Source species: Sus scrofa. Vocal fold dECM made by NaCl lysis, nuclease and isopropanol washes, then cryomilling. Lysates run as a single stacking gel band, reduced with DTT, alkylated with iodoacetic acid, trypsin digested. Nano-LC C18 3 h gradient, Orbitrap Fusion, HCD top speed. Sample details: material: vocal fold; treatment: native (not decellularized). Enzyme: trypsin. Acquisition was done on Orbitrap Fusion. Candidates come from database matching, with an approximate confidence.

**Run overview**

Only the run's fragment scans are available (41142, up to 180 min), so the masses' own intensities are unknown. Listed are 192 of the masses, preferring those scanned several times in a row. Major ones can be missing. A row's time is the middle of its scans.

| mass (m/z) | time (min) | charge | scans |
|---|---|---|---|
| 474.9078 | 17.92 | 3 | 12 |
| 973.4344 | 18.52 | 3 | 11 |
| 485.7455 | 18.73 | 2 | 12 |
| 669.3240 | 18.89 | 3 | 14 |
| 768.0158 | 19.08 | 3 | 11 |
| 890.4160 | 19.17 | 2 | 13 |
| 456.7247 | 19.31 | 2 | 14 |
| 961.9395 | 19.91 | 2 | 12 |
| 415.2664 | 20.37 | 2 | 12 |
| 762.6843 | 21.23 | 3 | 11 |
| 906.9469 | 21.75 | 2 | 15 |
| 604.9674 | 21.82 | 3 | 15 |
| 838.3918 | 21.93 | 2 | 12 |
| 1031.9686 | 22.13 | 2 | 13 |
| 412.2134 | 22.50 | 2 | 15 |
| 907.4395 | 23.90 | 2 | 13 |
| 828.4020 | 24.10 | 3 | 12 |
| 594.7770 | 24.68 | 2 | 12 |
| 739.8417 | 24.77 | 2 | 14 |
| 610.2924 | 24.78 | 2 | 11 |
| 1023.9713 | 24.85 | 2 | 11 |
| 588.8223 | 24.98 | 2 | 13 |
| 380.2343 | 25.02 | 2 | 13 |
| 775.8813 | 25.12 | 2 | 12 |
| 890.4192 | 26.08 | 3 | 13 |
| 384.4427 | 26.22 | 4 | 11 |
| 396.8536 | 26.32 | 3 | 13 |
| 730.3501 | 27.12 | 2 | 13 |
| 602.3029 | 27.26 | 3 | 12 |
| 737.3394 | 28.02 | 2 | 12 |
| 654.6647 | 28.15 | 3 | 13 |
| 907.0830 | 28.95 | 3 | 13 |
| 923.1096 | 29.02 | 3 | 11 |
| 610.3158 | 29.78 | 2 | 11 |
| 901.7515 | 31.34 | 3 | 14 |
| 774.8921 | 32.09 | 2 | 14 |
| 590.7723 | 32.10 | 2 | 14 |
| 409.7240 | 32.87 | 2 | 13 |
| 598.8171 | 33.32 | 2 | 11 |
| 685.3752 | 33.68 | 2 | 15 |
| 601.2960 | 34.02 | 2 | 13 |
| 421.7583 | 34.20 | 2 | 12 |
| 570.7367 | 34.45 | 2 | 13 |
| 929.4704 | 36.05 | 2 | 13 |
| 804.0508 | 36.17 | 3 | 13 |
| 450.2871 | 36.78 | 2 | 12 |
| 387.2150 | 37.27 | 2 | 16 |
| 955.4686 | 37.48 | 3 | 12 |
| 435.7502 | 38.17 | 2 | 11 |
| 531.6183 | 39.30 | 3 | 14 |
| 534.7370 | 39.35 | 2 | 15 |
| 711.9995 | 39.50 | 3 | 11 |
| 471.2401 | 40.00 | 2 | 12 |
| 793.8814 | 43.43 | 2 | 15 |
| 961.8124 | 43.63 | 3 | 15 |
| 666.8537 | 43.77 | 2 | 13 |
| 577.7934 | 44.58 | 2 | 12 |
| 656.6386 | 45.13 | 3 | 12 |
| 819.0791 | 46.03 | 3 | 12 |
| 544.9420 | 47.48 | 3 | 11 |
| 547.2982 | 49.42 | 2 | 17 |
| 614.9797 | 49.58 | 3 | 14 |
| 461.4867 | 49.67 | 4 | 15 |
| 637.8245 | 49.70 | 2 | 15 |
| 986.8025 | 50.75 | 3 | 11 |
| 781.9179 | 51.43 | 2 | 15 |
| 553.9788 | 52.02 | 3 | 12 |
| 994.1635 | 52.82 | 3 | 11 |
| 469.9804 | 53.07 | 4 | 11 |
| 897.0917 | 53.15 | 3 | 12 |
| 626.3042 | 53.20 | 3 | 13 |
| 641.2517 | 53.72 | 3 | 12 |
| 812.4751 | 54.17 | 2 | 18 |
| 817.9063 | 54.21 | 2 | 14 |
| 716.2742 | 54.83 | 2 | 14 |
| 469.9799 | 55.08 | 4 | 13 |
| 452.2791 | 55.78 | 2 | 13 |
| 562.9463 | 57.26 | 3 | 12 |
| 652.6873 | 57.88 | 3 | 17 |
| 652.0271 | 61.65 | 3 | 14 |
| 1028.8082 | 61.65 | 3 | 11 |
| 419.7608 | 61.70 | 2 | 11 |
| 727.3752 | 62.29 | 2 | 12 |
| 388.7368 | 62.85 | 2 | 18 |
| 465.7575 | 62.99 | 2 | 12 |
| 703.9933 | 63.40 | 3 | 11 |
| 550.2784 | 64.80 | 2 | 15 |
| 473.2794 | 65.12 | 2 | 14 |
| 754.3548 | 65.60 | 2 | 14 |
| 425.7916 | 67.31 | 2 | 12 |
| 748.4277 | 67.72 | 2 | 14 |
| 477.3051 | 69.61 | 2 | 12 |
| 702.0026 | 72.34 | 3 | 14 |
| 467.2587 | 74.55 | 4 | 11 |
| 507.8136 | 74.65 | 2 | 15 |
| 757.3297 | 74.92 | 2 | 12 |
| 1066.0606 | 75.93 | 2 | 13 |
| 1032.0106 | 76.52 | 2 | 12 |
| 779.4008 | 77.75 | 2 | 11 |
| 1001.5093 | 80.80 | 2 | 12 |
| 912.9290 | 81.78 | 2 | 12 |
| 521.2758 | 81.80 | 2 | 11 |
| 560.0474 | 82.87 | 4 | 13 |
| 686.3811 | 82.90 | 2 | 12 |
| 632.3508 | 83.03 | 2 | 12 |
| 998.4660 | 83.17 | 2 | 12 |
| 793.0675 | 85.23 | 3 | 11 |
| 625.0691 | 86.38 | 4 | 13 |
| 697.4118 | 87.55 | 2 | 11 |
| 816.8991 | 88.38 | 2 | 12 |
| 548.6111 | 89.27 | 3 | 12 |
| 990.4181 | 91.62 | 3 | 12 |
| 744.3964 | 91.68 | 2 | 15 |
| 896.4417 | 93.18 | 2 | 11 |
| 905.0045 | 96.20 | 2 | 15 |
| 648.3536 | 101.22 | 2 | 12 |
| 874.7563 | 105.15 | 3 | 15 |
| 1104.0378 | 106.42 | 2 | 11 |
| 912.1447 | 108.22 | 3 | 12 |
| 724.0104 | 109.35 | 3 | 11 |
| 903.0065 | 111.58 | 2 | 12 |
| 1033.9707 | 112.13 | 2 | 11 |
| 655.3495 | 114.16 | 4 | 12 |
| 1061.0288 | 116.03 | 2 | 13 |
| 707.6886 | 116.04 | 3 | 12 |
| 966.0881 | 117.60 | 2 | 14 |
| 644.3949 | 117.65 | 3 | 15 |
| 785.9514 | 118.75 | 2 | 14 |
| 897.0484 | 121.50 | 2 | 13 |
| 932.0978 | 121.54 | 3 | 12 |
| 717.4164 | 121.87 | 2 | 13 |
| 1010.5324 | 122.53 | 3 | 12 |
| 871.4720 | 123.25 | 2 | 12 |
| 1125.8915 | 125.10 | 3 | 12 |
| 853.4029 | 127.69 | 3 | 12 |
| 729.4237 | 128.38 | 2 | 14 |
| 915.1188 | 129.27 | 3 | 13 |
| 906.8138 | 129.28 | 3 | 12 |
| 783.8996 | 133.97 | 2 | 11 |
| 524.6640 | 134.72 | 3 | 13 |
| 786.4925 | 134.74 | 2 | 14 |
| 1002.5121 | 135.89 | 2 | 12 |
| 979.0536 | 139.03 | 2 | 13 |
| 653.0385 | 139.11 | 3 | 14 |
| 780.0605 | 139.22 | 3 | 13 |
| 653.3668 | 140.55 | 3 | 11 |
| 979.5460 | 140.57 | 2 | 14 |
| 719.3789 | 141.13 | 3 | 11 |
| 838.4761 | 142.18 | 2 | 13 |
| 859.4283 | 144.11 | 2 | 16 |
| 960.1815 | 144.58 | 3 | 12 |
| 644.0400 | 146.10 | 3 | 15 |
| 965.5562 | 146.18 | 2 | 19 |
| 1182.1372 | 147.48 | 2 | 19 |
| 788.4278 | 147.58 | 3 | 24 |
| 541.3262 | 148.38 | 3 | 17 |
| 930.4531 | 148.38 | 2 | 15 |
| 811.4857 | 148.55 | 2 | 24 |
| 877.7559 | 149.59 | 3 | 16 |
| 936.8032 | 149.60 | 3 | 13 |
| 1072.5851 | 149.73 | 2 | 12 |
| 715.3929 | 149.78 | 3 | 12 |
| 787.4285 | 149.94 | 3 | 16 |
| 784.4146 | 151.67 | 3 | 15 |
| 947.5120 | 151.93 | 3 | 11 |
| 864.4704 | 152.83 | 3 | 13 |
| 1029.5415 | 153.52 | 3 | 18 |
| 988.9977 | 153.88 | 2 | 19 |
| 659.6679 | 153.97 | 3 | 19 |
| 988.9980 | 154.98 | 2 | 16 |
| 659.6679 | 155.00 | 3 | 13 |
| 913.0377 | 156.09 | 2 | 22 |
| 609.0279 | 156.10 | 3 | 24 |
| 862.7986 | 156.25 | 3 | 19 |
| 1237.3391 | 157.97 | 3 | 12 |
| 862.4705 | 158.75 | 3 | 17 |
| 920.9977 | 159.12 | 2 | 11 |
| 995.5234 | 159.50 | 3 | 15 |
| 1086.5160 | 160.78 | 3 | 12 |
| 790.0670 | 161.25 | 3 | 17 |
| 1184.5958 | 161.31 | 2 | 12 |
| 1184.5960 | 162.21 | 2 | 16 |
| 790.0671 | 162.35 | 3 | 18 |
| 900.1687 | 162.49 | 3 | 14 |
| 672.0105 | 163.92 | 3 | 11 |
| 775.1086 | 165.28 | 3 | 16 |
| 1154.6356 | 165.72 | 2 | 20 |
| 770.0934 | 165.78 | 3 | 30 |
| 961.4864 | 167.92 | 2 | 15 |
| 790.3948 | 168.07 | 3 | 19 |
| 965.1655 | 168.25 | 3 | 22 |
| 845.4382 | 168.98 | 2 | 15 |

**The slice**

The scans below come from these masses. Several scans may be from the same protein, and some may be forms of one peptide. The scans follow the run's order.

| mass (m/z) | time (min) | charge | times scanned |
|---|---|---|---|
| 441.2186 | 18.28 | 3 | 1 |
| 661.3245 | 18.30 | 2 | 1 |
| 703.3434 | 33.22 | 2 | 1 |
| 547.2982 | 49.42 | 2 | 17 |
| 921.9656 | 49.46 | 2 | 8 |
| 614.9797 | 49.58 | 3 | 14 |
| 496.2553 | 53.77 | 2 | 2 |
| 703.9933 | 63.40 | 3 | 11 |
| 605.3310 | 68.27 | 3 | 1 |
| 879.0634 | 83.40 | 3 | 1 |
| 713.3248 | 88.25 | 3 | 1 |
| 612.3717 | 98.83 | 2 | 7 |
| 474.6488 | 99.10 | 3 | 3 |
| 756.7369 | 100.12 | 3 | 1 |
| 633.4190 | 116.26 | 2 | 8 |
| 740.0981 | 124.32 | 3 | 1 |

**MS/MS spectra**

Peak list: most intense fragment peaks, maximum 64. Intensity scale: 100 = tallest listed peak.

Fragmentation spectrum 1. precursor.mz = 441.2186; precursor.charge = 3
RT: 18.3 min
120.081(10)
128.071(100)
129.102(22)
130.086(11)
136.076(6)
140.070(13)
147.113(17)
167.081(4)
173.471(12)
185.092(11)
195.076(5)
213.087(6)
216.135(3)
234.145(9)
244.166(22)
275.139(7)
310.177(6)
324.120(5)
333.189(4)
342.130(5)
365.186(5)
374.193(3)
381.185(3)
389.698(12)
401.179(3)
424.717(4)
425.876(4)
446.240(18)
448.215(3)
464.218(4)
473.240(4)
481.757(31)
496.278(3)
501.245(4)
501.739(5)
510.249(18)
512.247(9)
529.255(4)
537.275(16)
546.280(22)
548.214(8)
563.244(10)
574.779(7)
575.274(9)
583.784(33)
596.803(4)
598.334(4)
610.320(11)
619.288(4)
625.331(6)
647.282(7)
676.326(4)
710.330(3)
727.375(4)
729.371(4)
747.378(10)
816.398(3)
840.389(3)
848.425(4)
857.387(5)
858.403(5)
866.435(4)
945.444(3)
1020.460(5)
Peaks accounted for:
- y1, 147.113
- y2, 234.145
- y3, 365.186
- y6++, 389.698
- y7++, 446.240
- y8++, 481.757
- y9++, 546.280
- y10++, 596.803
- y1-H2O, 129.102
- y1-NH3, 130.086
- y2-H2O, 216.135
- y6-NH3++, 381.185
- y8-NH3++, 473.240
- y9-H2O++, 537.275
- b2-H2O, 213.087
- b3-H2O, 342.130
Peptide: ETEALRQEMSK
ID confidence: 99%
Alternatives: none close

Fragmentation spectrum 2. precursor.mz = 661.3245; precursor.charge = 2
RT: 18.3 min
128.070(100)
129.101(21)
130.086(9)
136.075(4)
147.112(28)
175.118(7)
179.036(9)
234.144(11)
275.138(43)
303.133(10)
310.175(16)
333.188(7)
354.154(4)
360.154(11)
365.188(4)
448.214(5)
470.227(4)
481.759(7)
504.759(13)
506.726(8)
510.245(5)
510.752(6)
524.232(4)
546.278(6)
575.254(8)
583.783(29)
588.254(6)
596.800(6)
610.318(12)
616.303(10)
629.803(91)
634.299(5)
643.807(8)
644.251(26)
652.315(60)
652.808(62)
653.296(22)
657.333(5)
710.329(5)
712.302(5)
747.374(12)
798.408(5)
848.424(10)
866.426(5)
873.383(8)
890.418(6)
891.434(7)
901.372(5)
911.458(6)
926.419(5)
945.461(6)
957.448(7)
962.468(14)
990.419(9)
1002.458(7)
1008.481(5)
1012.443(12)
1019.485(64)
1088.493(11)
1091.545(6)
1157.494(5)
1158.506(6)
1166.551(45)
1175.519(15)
Same neutral mass as scan 1, in a different charge state and at about the same time. The peaks in common include that scan's y1, y2, y3, y8++, y9++ and y10++.
Peaks accounted for:
- y1, 147.112
- y2, 234.144
- y3, 365.188
- y8++, 481.759
- y9, 1091.545
- y9++, 546.278
- y10++, 596.800
- b8, 957.448
- b9, 1088.493
- b10, 1175.519
- y1-H2O, 129.101
- y1-NH3, 130.086
- y5-NH3++, 303.133
- y8-NH3, 945.461
- b8-H2O++, 470.227
- b10-NH3, 1158.506
- precursor-H2O++, 652.315
- precursor-NH3++, 652.808
Peptide: ETEALRQEMSK
ID confidence: 98%
Alternatives: none close

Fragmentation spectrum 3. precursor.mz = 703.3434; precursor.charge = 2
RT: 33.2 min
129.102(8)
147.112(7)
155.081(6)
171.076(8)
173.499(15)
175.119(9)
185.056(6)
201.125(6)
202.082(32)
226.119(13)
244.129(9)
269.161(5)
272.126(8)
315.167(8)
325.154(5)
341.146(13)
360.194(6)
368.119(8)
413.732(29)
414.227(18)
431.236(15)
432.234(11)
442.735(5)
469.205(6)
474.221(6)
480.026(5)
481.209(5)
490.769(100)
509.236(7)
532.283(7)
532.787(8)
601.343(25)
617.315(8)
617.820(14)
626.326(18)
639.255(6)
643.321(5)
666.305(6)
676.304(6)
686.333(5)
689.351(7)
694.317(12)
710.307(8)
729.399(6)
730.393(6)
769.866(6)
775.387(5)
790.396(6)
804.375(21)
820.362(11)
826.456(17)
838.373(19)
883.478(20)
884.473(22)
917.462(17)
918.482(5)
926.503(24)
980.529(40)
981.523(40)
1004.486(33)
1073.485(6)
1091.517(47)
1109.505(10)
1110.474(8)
Peaks accounted for:
- y1, 147.112
- y6, 689.351
- y7, 804.375
- y8, 917.462
- y9, 1004.486
- y10, 1091.517
- b2, 202.082
- b3, 315.167
- y1-H2O, 129.102
- y4-H2O, 414.227
- b2-NH3, 185.056
Peptide: SNLSSLDEQEGVK
ID confidence: 99%
Alternatives: none close

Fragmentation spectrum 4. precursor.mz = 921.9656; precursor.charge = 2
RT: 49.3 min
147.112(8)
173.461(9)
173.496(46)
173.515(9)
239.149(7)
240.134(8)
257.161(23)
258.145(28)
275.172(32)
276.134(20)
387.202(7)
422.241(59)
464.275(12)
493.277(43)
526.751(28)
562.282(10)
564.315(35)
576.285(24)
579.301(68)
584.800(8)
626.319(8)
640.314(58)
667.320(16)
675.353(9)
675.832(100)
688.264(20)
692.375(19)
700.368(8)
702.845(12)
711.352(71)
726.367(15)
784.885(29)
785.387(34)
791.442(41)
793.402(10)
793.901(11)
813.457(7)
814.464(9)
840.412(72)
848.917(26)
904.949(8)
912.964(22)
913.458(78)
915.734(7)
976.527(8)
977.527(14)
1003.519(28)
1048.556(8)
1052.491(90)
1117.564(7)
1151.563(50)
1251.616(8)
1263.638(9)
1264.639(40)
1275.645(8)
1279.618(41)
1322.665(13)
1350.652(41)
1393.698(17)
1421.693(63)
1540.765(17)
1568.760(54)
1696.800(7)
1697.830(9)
Peaks accounted for:
- y1, 147.112
- y2, 275.172
- y3, 422.241
- y4, 493.277
- y5, 564.315
- y6, 692.375
- y7, 791.442
- y9, 1003.519
- y10, 1117.564
- y11, 1264.639
- b4, 464.275
- b5, 579.301
- b6, 726.367
- b7, 840.412
- b9, 1052.491
- b9++, 526.751
- b10, 1151.563
- b10++, 576.285
- b11, 1279.618
- b11++, 640.314
- b12, 1350.652
- b12++, 675.832
- b13, 1421.693
- b13++, 711.352
- b14, 1568.760
- b14++, 784.885
- b15++, 848.917
- y2-H2O, 257.161
- y2-NH3, 258.145
- y6-NH3, 675.353
- b12-NH3++, 667.320
- b13-NH3++, 702.845
- a11, 1251.616
- a12, 1322.665
- a13, 1393.698
- a14, 1540.765
- precursor-H2O++, 912.964
- precursor-NH3++, 913.458
- internal FQ, 276.134
- b14++ isotope, 785.387
Peptide: RLGHDFNPDVQAAFQK
ID confidence: 99%
Alternatives: none close

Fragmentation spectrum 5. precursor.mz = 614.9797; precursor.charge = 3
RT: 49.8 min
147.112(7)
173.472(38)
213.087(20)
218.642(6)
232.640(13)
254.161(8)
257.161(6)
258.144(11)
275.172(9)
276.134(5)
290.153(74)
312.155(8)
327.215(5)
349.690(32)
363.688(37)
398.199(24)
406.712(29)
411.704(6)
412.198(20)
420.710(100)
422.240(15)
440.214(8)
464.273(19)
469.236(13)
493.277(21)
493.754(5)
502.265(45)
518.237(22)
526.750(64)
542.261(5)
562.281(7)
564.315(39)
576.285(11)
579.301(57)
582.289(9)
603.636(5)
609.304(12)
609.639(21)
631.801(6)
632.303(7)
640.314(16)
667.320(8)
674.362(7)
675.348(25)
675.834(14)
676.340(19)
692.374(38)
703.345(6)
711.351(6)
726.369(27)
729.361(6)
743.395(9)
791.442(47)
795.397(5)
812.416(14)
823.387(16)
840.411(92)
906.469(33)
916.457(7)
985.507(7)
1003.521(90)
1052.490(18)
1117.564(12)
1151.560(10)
The same neutral mass as scan 4, in a different charge state and at about the same time. Shared peaks include that scan's y2, y3, y4, y5, y6, y7, y9 and y10.
Peaks accounted for:
- y1, 147.112
- y2, 275.172
- y3, 422.240
- y4, 493.277
- y5, 564.315
- y6, 692.374
- y7, 791.442
- y8, 906.469
- y9, 1003.521
- y9++, 502.265
- y10, 1117.564
- b3, 327.215
- b4, 464.273
- b4++, 232.640
- b5, 579.301
- b5++, 290.153
- b6, 726.369
- b6++, 363.688
- b7, 840.411
- b7++, 420.710
- b8++, 469.236
- b9, 1052.490
- b9++, 526.750
- b10, 1151.560
- b10++, 576.285
- b11++, 640.314
- b12++, 675.834
- b13++, 711.351
- y2-H2O, 257.161
- y2-NH3, 258.144
- y6-NH3, 675.348
- y9-H2O, 985.507
- y9-NH3++, 493.754
- b7-NH3, 823.387
- b7-H2O++, 411.704
- b7-NH3++, 412.198
- b9-NH3++, 518.237
- b11-NH3++, 631.801
- b12-NH3++, 667.320
- a7, 812.416
- precursor-NH3+++, 609.304
- internal PD, 213.087
- internal FQ, 276.134
- internal PDV, 312.155
- internal PDVQ, 440.214
- internal PDVQAA, 582.289
- precursor-NH3+++ isotope, 609.639
- b11-NH3++ isotope, 632.303
- b12++ isotope, 676.340
Peptide: RLGHDFNPDVQAAFQK
ID confidence: 99%
Alternatives: none close

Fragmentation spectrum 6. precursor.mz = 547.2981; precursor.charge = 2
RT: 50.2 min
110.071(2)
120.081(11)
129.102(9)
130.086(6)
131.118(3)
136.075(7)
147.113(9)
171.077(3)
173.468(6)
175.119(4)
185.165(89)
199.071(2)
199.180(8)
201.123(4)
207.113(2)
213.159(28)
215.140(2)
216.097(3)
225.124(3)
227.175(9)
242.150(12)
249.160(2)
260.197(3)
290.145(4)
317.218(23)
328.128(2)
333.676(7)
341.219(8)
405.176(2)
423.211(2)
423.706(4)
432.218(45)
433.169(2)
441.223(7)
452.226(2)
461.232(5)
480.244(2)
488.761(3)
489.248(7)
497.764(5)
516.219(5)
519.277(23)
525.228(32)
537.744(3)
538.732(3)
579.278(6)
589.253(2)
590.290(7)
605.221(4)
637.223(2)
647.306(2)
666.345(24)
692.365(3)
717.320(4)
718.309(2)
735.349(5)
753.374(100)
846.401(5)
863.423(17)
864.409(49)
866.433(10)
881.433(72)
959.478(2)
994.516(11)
Peaks accounted for:
- y1, 147.113
- y2, 260.197
- y3, 317.218
- y5, 519.277
- y6, 666.345
- y6++, 333.676
- y7, 753.374
- y8, 881.433
- y8++, 441.223
- y9, 994.516
- y9++, 497.764
- b2, 213.159
- b3, 341.219
- y1-H2O, 129.102
- y1-NH3, 130.086
- y8-H2O, 863.423
- y8-NH3, 864.409
- y8-H2O++, 432.218
- y9-H2O++, 488.761
- y9-NH3++, 489.248
- a2, 185.165
- internal QS, 216.097
- internal LQ, 242.150
- F immonium, 120.081
Peptide: VLQSFSDGLK
ID confidence: 99%
Alternatives: none close

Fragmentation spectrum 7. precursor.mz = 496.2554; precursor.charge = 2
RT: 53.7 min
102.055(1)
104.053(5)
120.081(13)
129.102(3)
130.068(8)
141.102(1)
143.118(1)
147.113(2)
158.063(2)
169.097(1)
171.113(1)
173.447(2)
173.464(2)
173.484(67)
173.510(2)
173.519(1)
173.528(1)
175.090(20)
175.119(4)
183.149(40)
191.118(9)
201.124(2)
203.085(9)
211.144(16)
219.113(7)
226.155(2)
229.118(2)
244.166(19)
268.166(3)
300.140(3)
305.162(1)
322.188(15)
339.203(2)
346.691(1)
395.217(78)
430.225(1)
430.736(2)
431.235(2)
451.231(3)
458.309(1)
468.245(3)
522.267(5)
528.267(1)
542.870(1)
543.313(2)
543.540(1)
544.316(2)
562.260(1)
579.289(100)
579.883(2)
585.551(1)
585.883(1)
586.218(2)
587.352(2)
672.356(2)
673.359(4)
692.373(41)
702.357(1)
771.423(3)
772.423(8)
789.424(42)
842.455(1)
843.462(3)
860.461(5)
Peaks accounted for:
- y1, 175.119
- y2, 322.188
- y3, 451.231
- y4, 522.267
- y5, 579.289
- y6, 692.373
- y6++, 346.691
- y7, 789.424
- y7++, 395.217
- y8, 860.461
- y8++, 430.736
- b2, 203.085
- b3, 300.140
- y2-NH3, 305.162
- y5-NH3, 562.260
- y7-H2O, 771.423
- y8-H2O, 842.455
- a2, 175.090
- internal AP-CO, 141.102
- internal LG-CO, 143.118
- internal AP, 169.097
- internal LG, 171.113
- internal PL-CO, 183.149
- internal PL, 211.144
- internal PLG, 268.166
- internal APLG, 339.203
- internal PLGAE, 468.245
- E immonium, 102.055
- M immonium, 104.053
- F immonium, 120.081
Peptide: MAPLGAEFR
ID confidence: 99%
Alternatives: none close

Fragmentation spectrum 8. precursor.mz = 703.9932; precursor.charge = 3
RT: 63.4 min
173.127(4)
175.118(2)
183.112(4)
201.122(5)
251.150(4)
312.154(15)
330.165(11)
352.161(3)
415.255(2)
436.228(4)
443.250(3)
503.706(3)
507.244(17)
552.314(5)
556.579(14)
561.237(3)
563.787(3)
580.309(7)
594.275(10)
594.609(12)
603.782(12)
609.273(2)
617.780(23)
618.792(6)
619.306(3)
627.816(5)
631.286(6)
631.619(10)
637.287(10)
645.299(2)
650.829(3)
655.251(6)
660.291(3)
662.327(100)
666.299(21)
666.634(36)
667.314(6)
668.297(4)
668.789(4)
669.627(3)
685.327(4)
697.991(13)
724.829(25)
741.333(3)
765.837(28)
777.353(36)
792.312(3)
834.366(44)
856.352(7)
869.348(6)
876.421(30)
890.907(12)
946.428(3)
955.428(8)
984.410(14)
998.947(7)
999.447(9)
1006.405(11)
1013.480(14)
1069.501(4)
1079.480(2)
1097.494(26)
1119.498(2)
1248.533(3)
Peaks accounted for:
- y1, 175.118
- y3, 436.228
- y5, 662.327
- y6, 777.353
- y7, 876.421
- y8, 1013.480
- y8++, 507.244
- y9++, 563.787
- y10++, 627.816
- y11++, 685.327
- y12++, 765.837
- y13++, 834.366
- y14++, 890.907
- y14+++, 594.275
- y15++, 955.428
- y15+++, 637.287
- y16++, 998.947
- y16+++, 666.299
- b2, 201.122
- b3, 330.165
- b4, 443.250
- b5, 580.309
- b7, 856.352
- b8, 984.410
- b9, 1097.494
- b10++, 617.780
- b11++, 667.314
- b12++, 724.829
- y5-NH3, 645.299
- y10-NH3++, 619.306
- y15-H2O++, 946.428
- b2-H2O, 183.112
- b3-H2O, 312.154
- b9-H2O, 1079.480
- a2, 173.127
- a4, 415.255
- a5, 552.314
- a9, 1069.501
- precursor-H2O+++, 697.991
- internal LH, 251.150
- internal HVD, 352.161
- y14+++ isotope, 594.609
- y16+++ isotope, 666.634
- y16++ isotope, 999.447
Peptide: LSELHC(cm)DQLHVDPENFR
ID confidence: 99%
Alternatives: none close

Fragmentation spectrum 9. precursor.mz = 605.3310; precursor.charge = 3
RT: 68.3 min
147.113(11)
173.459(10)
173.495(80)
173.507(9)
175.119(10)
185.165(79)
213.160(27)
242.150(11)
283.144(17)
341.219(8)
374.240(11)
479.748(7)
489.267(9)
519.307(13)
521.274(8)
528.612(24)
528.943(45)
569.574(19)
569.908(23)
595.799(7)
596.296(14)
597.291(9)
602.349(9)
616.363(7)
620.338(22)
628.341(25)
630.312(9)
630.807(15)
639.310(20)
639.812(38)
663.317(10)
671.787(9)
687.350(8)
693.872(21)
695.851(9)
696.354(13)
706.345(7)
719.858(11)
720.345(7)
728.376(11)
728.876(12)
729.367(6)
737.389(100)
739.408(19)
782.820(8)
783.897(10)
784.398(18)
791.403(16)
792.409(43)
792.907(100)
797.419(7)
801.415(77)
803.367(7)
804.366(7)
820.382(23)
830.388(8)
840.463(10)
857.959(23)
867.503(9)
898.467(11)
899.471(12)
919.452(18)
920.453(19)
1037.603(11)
Against scan 6, the neutral mass is about 720.39 Da heavier. The peaks in common include scan 6's b2, b3 and y1. Moved by the same mass, divided by the ion's charge: scan 6's y3 to 1037.603 (y9 here), y6++ to 693.872 (y12++ here), y8++ to 801.415 (y14++ here), y9++ to 857.959 (y15++ here).
Peaks accounted for:
- y1, 147.113
- y3, 374.240
- y4, 489.267
- y5, 602.349
- y6, 739.408
- y7, 867.503
- y9, 1037.603
- y9++, 519.307
- y11++, 620.338
- y12++, 693.872
- y13++, 737.389
- y14++, 801.415
- y15++, 857.959
- b2, 213.160
- b3, 341.219
- y13-H2O++, 728.376
- y13-NH3++, 728.876
- y14-H2O++, 792.409
- y14-NH3++, 792.907
- a2, 185.165
- internal LQ, 242.150
Peptide: VLQSFSDGLKHLDNLK
ID confidence: 99%
Alternatives: none close

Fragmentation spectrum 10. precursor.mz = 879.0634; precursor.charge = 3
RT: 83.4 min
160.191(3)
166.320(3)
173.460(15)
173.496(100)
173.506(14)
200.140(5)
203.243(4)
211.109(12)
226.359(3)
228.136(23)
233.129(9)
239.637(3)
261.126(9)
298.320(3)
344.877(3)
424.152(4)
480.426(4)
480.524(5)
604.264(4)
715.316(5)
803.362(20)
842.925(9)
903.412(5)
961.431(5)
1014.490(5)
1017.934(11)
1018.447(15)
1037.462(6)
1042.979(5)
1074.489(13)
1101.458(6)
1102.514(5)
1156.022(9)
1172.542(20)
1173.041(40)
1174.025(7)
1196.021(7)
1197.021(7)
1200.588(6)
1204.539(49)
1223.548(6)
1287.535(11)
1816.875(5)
Peaks accounted for:
- y5, 715.316
- y8, 1101.458
- y9, 1287.535
- y15++, 1017.934
- y16++, 1074.489
- y17++, 1156.022
- y18++, 1204.539
- y18+++, 803.362
- b2, 228.136
- y8-CH4SO, 1037.462
- y9-CH4SO, 1223.548
- y18-CH4SO++, 1172.542
- y18-NH3++, 1196.021
- b2-NH3, 211.109
- b8-NH3, 961.431
- a2, 200.140
- internal PYLDD, 604.264
- y18-CH4SO++ isotope, 1173.041
Peptide: VQPYLDDFQNKWQEEM(ox)ETYR
ID confidence: 90%
Alternatives: none close

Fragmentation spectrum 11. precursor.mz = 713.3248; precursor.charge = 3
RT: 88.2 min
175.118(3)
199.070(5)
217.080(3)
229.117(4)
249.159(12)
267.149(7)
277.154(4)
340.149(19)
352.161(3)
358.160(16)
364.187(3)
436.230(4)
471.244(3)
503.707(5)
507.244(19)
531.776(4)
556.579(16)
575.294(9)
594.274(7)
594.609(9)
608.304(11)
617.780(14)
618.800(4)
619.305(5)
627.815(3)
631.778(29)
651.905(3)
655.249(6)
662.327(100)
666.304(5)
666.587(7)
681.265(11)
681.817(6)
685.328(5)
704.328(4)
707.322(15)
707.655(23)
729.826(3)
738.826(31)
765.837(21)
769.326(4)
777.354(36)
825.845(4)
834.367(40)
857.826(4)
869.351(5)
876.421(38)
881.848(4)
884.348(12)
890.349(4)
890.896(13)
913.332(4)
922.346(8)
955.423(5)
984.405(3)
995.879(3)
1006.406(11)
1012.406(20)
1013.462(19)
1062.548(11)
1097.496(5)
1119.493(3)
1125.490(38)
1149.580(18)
Peaks accounted for:
- y1, 175.118
- y3, 436.230
- y5, 662.327
- y6, 777.354
- y7, 876.421
- y8++, 507.244
- y10++, 627.815
- y11++, 685.328
- y12++, 765.837
- y13++, 834.367
- y14+++, 594.274
- y15++, 955.423
- b2, 229.117
- b3, 358.160
- b4, 471.244
- b5, 608.304
- b6, 769.326
- b7, 884.348
- b8, 1012.406
- b9, 1125.490
- b10++, 631.778
- b12++, 738.826
- y10-NH3++, 619.305
- y13-NH3++, 825.845
- b3-H2O, 340.149
- b12-H2O++, 729.826
- a8, 984.405
- a9, 1097.496
- precursor-H2O+++, 707.322
- precursor-NH3+++, 707.655
- internal SE-H2O, 199.070
- internal SE, 217.080
- internal HVD, 352.161
- y14+++ isotope, 594.609
Peptide: (fo)-LSELHC(cm)DQLHVDPENFR
ID confidence: 45%
Alternatives: LS(fo)ELHC(cm)DQLHVDPENFR (40%); anything else (15%)

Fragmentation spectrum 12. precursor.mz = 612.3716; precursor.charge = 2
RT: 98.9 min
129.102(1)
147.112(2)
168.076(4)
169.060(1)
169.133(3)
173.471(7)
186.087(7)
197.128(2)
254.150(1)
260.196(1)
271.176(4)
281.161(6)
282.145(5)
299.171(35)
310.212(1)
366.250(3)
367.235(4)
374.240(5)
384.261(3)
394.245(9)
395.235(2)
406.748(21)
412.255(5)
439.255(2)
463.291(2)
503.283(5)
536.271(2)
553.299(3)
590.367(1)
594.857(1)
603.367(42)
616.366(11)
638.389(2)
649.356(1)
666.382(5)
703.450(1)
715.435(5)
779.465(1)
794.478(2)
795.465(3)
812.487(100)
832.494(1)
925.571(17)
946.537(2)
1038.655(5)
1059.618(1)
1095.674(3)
Peaks accounted for:
- y1, 147.112
- y2, 260.196
- y3, 374.240
- y4, 503.283
- y5, 616.366
- y6, 715.435
- y7, 812.487
- y7++, 406.748
- y8, 925.571
- y8++, 463.291
- y9, 1038.655
- y10, 1095.674
- b2, 186.087
- b3, 299.171
- b4, 412.255
- y1-H2O, 129.102
- y7-H2O, 794.478
- y7-NH3, 795.465
- b2-H2O, 168.076
- b2-NH3, 169.060
- b3-H2O, 281.161
- b3-NH3, 282.145
- b4-H2O, 394.245
- b6-H2O, 590.367
- b7-H2O, 703.450
- b8-H2O, 832.494
- b9-H2O, 946.537
- b10-H2O, 1059.618
- a3, 271.176
- a4, 384.261
- precursor-H2O++, 603.367
- internal PV-CO, 169.133
- internal PV, 197.128
- internal LPV, 310.212
- internal PVLE, 439.255
- internal PVLEN, 553.299
- internal PVLENL, 666.382
Peptide: QGLLPVLENLK
ID confidence: 99%
Alternatives: none close

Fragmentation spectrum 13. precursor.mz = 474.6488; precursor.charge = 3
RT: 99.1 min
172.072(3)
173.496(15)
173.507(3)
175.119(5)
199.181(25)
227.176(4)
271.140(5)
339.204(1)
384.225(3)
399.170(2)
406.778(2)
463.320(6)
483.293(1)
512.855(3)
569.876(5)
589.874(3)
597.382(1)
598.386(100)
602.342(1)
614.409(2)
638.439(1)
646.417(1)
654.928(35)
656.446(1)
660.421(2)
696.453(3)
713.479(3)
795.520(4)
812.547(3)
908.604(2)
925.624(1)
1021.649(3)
Peaks accounted for:
- y1, 175.119
- y5, 614.409
- y6, 713.479
- y7, 812.547
- y7++, 406.778
- y8, 925.624
- y8++, 463.320
- y9++, 512.855
- y10++, 569.876
- y11++, 598.386
- y12++, 654.928
- b2, 227.176
- y5-NH3, 597.382
- y6-NH3, 696.453
- y7-NH3, 795.520
- y8-NH3, 908.604
- y11-NH3++, 589.874
- y12-NH3++, 646.417
- a2, 199.181
- internal GN, 172.072
- internal GNV, 271.140
- internal LGNV, 384.225
Peptide: LLGNVIVVVLARR
ID confidence: 80%
Alternatives: LLGNVLVVVLARR (20%)

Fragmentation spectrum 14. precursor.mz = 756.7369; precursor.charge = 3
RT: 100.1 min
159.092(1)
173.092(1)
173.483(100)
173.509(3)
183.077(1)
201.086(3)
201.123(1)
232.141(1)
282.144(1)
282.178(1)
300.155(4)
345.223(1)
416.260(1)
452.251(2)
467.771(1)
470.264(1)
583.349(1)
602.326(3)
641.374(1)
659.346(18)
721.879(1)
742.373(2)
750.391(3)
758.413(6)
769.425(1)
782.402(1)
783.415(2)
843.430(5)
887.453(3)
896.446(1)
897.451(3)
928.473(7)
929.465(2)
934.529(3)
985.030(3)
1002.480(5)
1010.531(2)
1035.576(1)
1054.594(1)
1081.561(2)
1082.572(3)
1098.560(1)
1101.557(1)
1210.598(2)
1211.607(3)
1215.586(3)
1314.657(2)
Peaks accounted for:
- y2, 232.141
- y3, 345.223
- y4, 416.260
- y6, 602.326
- y7, 659.346
- y8, 758.413
- y9, 887.453
- y10, 1002.480
- y11, 1101.557
- y12, 1215.586
- y13, 1314.657
- y14++, 721.879
- y15++, 750.391
- y16++, 843.430
- y18++, 928.473
- y19++, 985.030
- b2, 201.086
- b3, 300.155
- b5, 470.264
- b6, 583.349
- b7, 769.425
- b2-H2O, 183.077
- b3-H2O, 282.144
- b5-H2O, 452.251
- b20-NH3++, 1010.531
- a2, 173.092
- W immonium, 159.092
Peptide: EAVLGLWGKVNVDEVGGEALGR
ID confidence: 99%
Alternatives: none close

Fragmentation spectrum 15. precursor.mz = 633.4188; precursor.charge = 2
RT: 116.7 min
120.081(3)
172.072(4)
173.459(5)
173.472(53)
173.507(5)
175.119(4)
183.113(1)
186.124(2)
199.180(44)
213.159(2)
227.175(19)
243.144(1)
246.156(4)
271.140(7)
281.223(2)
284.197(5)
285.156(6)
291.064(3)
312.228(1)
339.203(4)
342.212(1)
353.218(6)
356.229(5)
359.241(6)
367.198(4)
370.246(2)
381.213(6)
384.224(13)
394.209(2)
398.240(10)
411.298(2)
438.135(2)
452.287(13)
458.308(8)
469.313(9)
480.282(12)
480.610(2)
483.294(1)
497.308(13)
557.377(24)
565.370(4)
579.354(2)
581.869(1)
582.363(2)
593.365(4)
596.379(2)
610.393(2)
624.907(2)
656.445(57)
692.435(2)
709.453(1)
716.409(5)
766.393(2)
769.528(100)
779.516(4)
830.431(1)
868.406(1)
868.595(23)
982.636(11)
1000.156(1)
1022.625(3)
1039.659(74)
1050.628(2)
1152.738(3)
Peaks accounted for:
- y1, 175.119
- y2, 246.156
- y3, 359.241
- y4, 458.308
- y5, 557.377
- y6, 656.445
- y7, 769.528
- y8, 868.595
- y9, 982.636
- y10, 1039.659
- y11, 1152.738
- b2, 227.175
- b3, 284.197
- b4, 398.240
- b5, 497.308
- b6, 610.393
- b7, 709.453
- y3-NH3, 342.212
- b4-NH3, 381.213
- b5-NH3, 480.282
- b6-NH3, 593.365
- b7-NH3, 692.435
- a2, 199.180
- a4, 370.246
- a5, 469.313
- precursor-NH3++, 624.907
- internal GN, 172.072
- internal VI, 213.159
- internal GNV, 271.140
- internal LGN, 285.156
- internal VIV, 312.228
- internal LGNV, 384.224
- internal VIVV, 411.298
Peptide: LLGNVIVVVLAR
ID confidence: 80%
Alternatives: LLGNVLVVVLAR (20%)

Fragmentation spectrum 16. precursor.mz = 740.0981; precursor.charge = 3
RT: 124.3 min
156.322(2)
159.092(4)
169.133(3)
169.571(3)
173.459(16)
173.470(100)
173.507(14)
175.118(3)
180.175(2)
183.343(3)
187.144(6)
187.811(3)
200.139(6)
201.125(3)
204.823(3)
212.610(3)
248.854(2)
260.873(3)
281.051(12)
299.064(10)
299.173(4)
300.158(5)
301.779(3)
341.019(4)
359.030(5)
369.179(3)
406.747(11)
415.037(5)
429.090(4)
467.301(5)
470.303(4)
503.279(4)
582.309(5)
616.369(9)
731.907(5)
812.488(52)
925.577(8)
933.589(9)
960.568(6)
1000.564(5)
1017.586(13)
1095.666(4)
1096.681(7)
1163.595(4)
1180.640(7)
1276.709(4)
Relative to scan 12, this peptide measures about 994.54 Da heavier. Shared peaks include scan 12's y4, y5, y7, y7++, y8 and y10. Moved by the same mass: that scan's b2 to 1180.640 (b11 here).
Peaks accounted for:
- y4, 503.279
- y5, 616.369
- y7, 812.488
- y7++, 406.747
- y8, 925.577
- y10, 1095.666
- b2, 200.139
- b11, 1180.640
- b11-NH3, 1163.595
- b11-NH3++, 582.309
- b12-NH3, 1276.709
Peptide: AKPALEDLRQ(deam)GLLPVLENLK
ID confidence: 70%
Alternatives: anything else (30%)

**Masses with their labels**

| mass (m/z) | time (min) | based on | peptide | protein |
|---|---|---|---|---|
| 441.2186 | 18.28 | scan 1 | ETEALRQEMSK | APOA1 |
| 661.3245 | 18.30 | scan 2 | ETEALRQEMSK | APOA1 |
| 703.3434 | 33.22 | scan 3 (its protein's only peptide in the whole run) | SNLSSLDEQEGVK | GGCT (rests on one peptide) |
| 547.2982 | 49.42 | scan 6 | VLQSFSDGLK | HBB (or a close relative) |
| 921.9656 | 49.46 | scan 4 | RLGHDFNPDVQAAFQK | HBB (or a close relative) |
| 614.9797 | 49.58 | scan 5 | RLGHDFNPDVQAAFQK | HBB (or a close relative) |
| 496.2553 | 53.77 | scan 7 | MAPLGAEFR | APOA1 |
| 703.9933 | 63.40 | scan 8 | LSELHC(cm)DQLHVDPENFR | HBB (or a close relative) |
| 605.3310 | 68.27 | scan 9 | VLQSFSDGLKHLDNLK | HBB (or a close relative) |
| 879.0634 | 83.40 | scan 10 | VQPYLDDFQNKWQEEM(ox)ETYR | APOA1 |
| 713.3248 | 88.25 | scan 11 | (fo)-LSELHC(cm)DQLHVDPENFR (site uncertain) | HBB (or a close relative) |
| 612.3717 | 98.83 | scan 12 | QGLLPVLENLK | APOA1 |
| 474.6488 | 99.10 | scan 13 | LLGNVIVVVLARR (I or L uncertain) | HBB (or a close relative) |
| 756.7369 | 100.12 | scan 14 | EAVLGLWGKVNVDEVGGEALGR | HBB (or a close relative) |
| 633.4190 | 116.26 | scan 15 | LLGNVIVVVLAR (I or L uncertain) | HBB (or a close relative) |
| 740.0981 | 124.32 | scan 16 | AKPALEDLRQ(deam)GLLPVLENLK (uncertain) | APOA1, if the peptide is right |

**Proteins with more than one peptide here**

- Scans 1, 2, 7, 10 and 12: 4 peptides of Apolipoprotein A-I (APOA1, P18648). These scans cover residues 101-111, 120-139, 142-150 and 238-248 of its 265 residues. Scan 16 may belong here too.
- Scans 4, 5, 6, 8, 9, 11, 13, 14 and 15: 7 peptides of Hemoglobin subunit beta (HBB, P02067). These scans cover residues 10-31, 68-83 and 89-133 of its 147 residues. 1 of the peptides could also come from a close relative.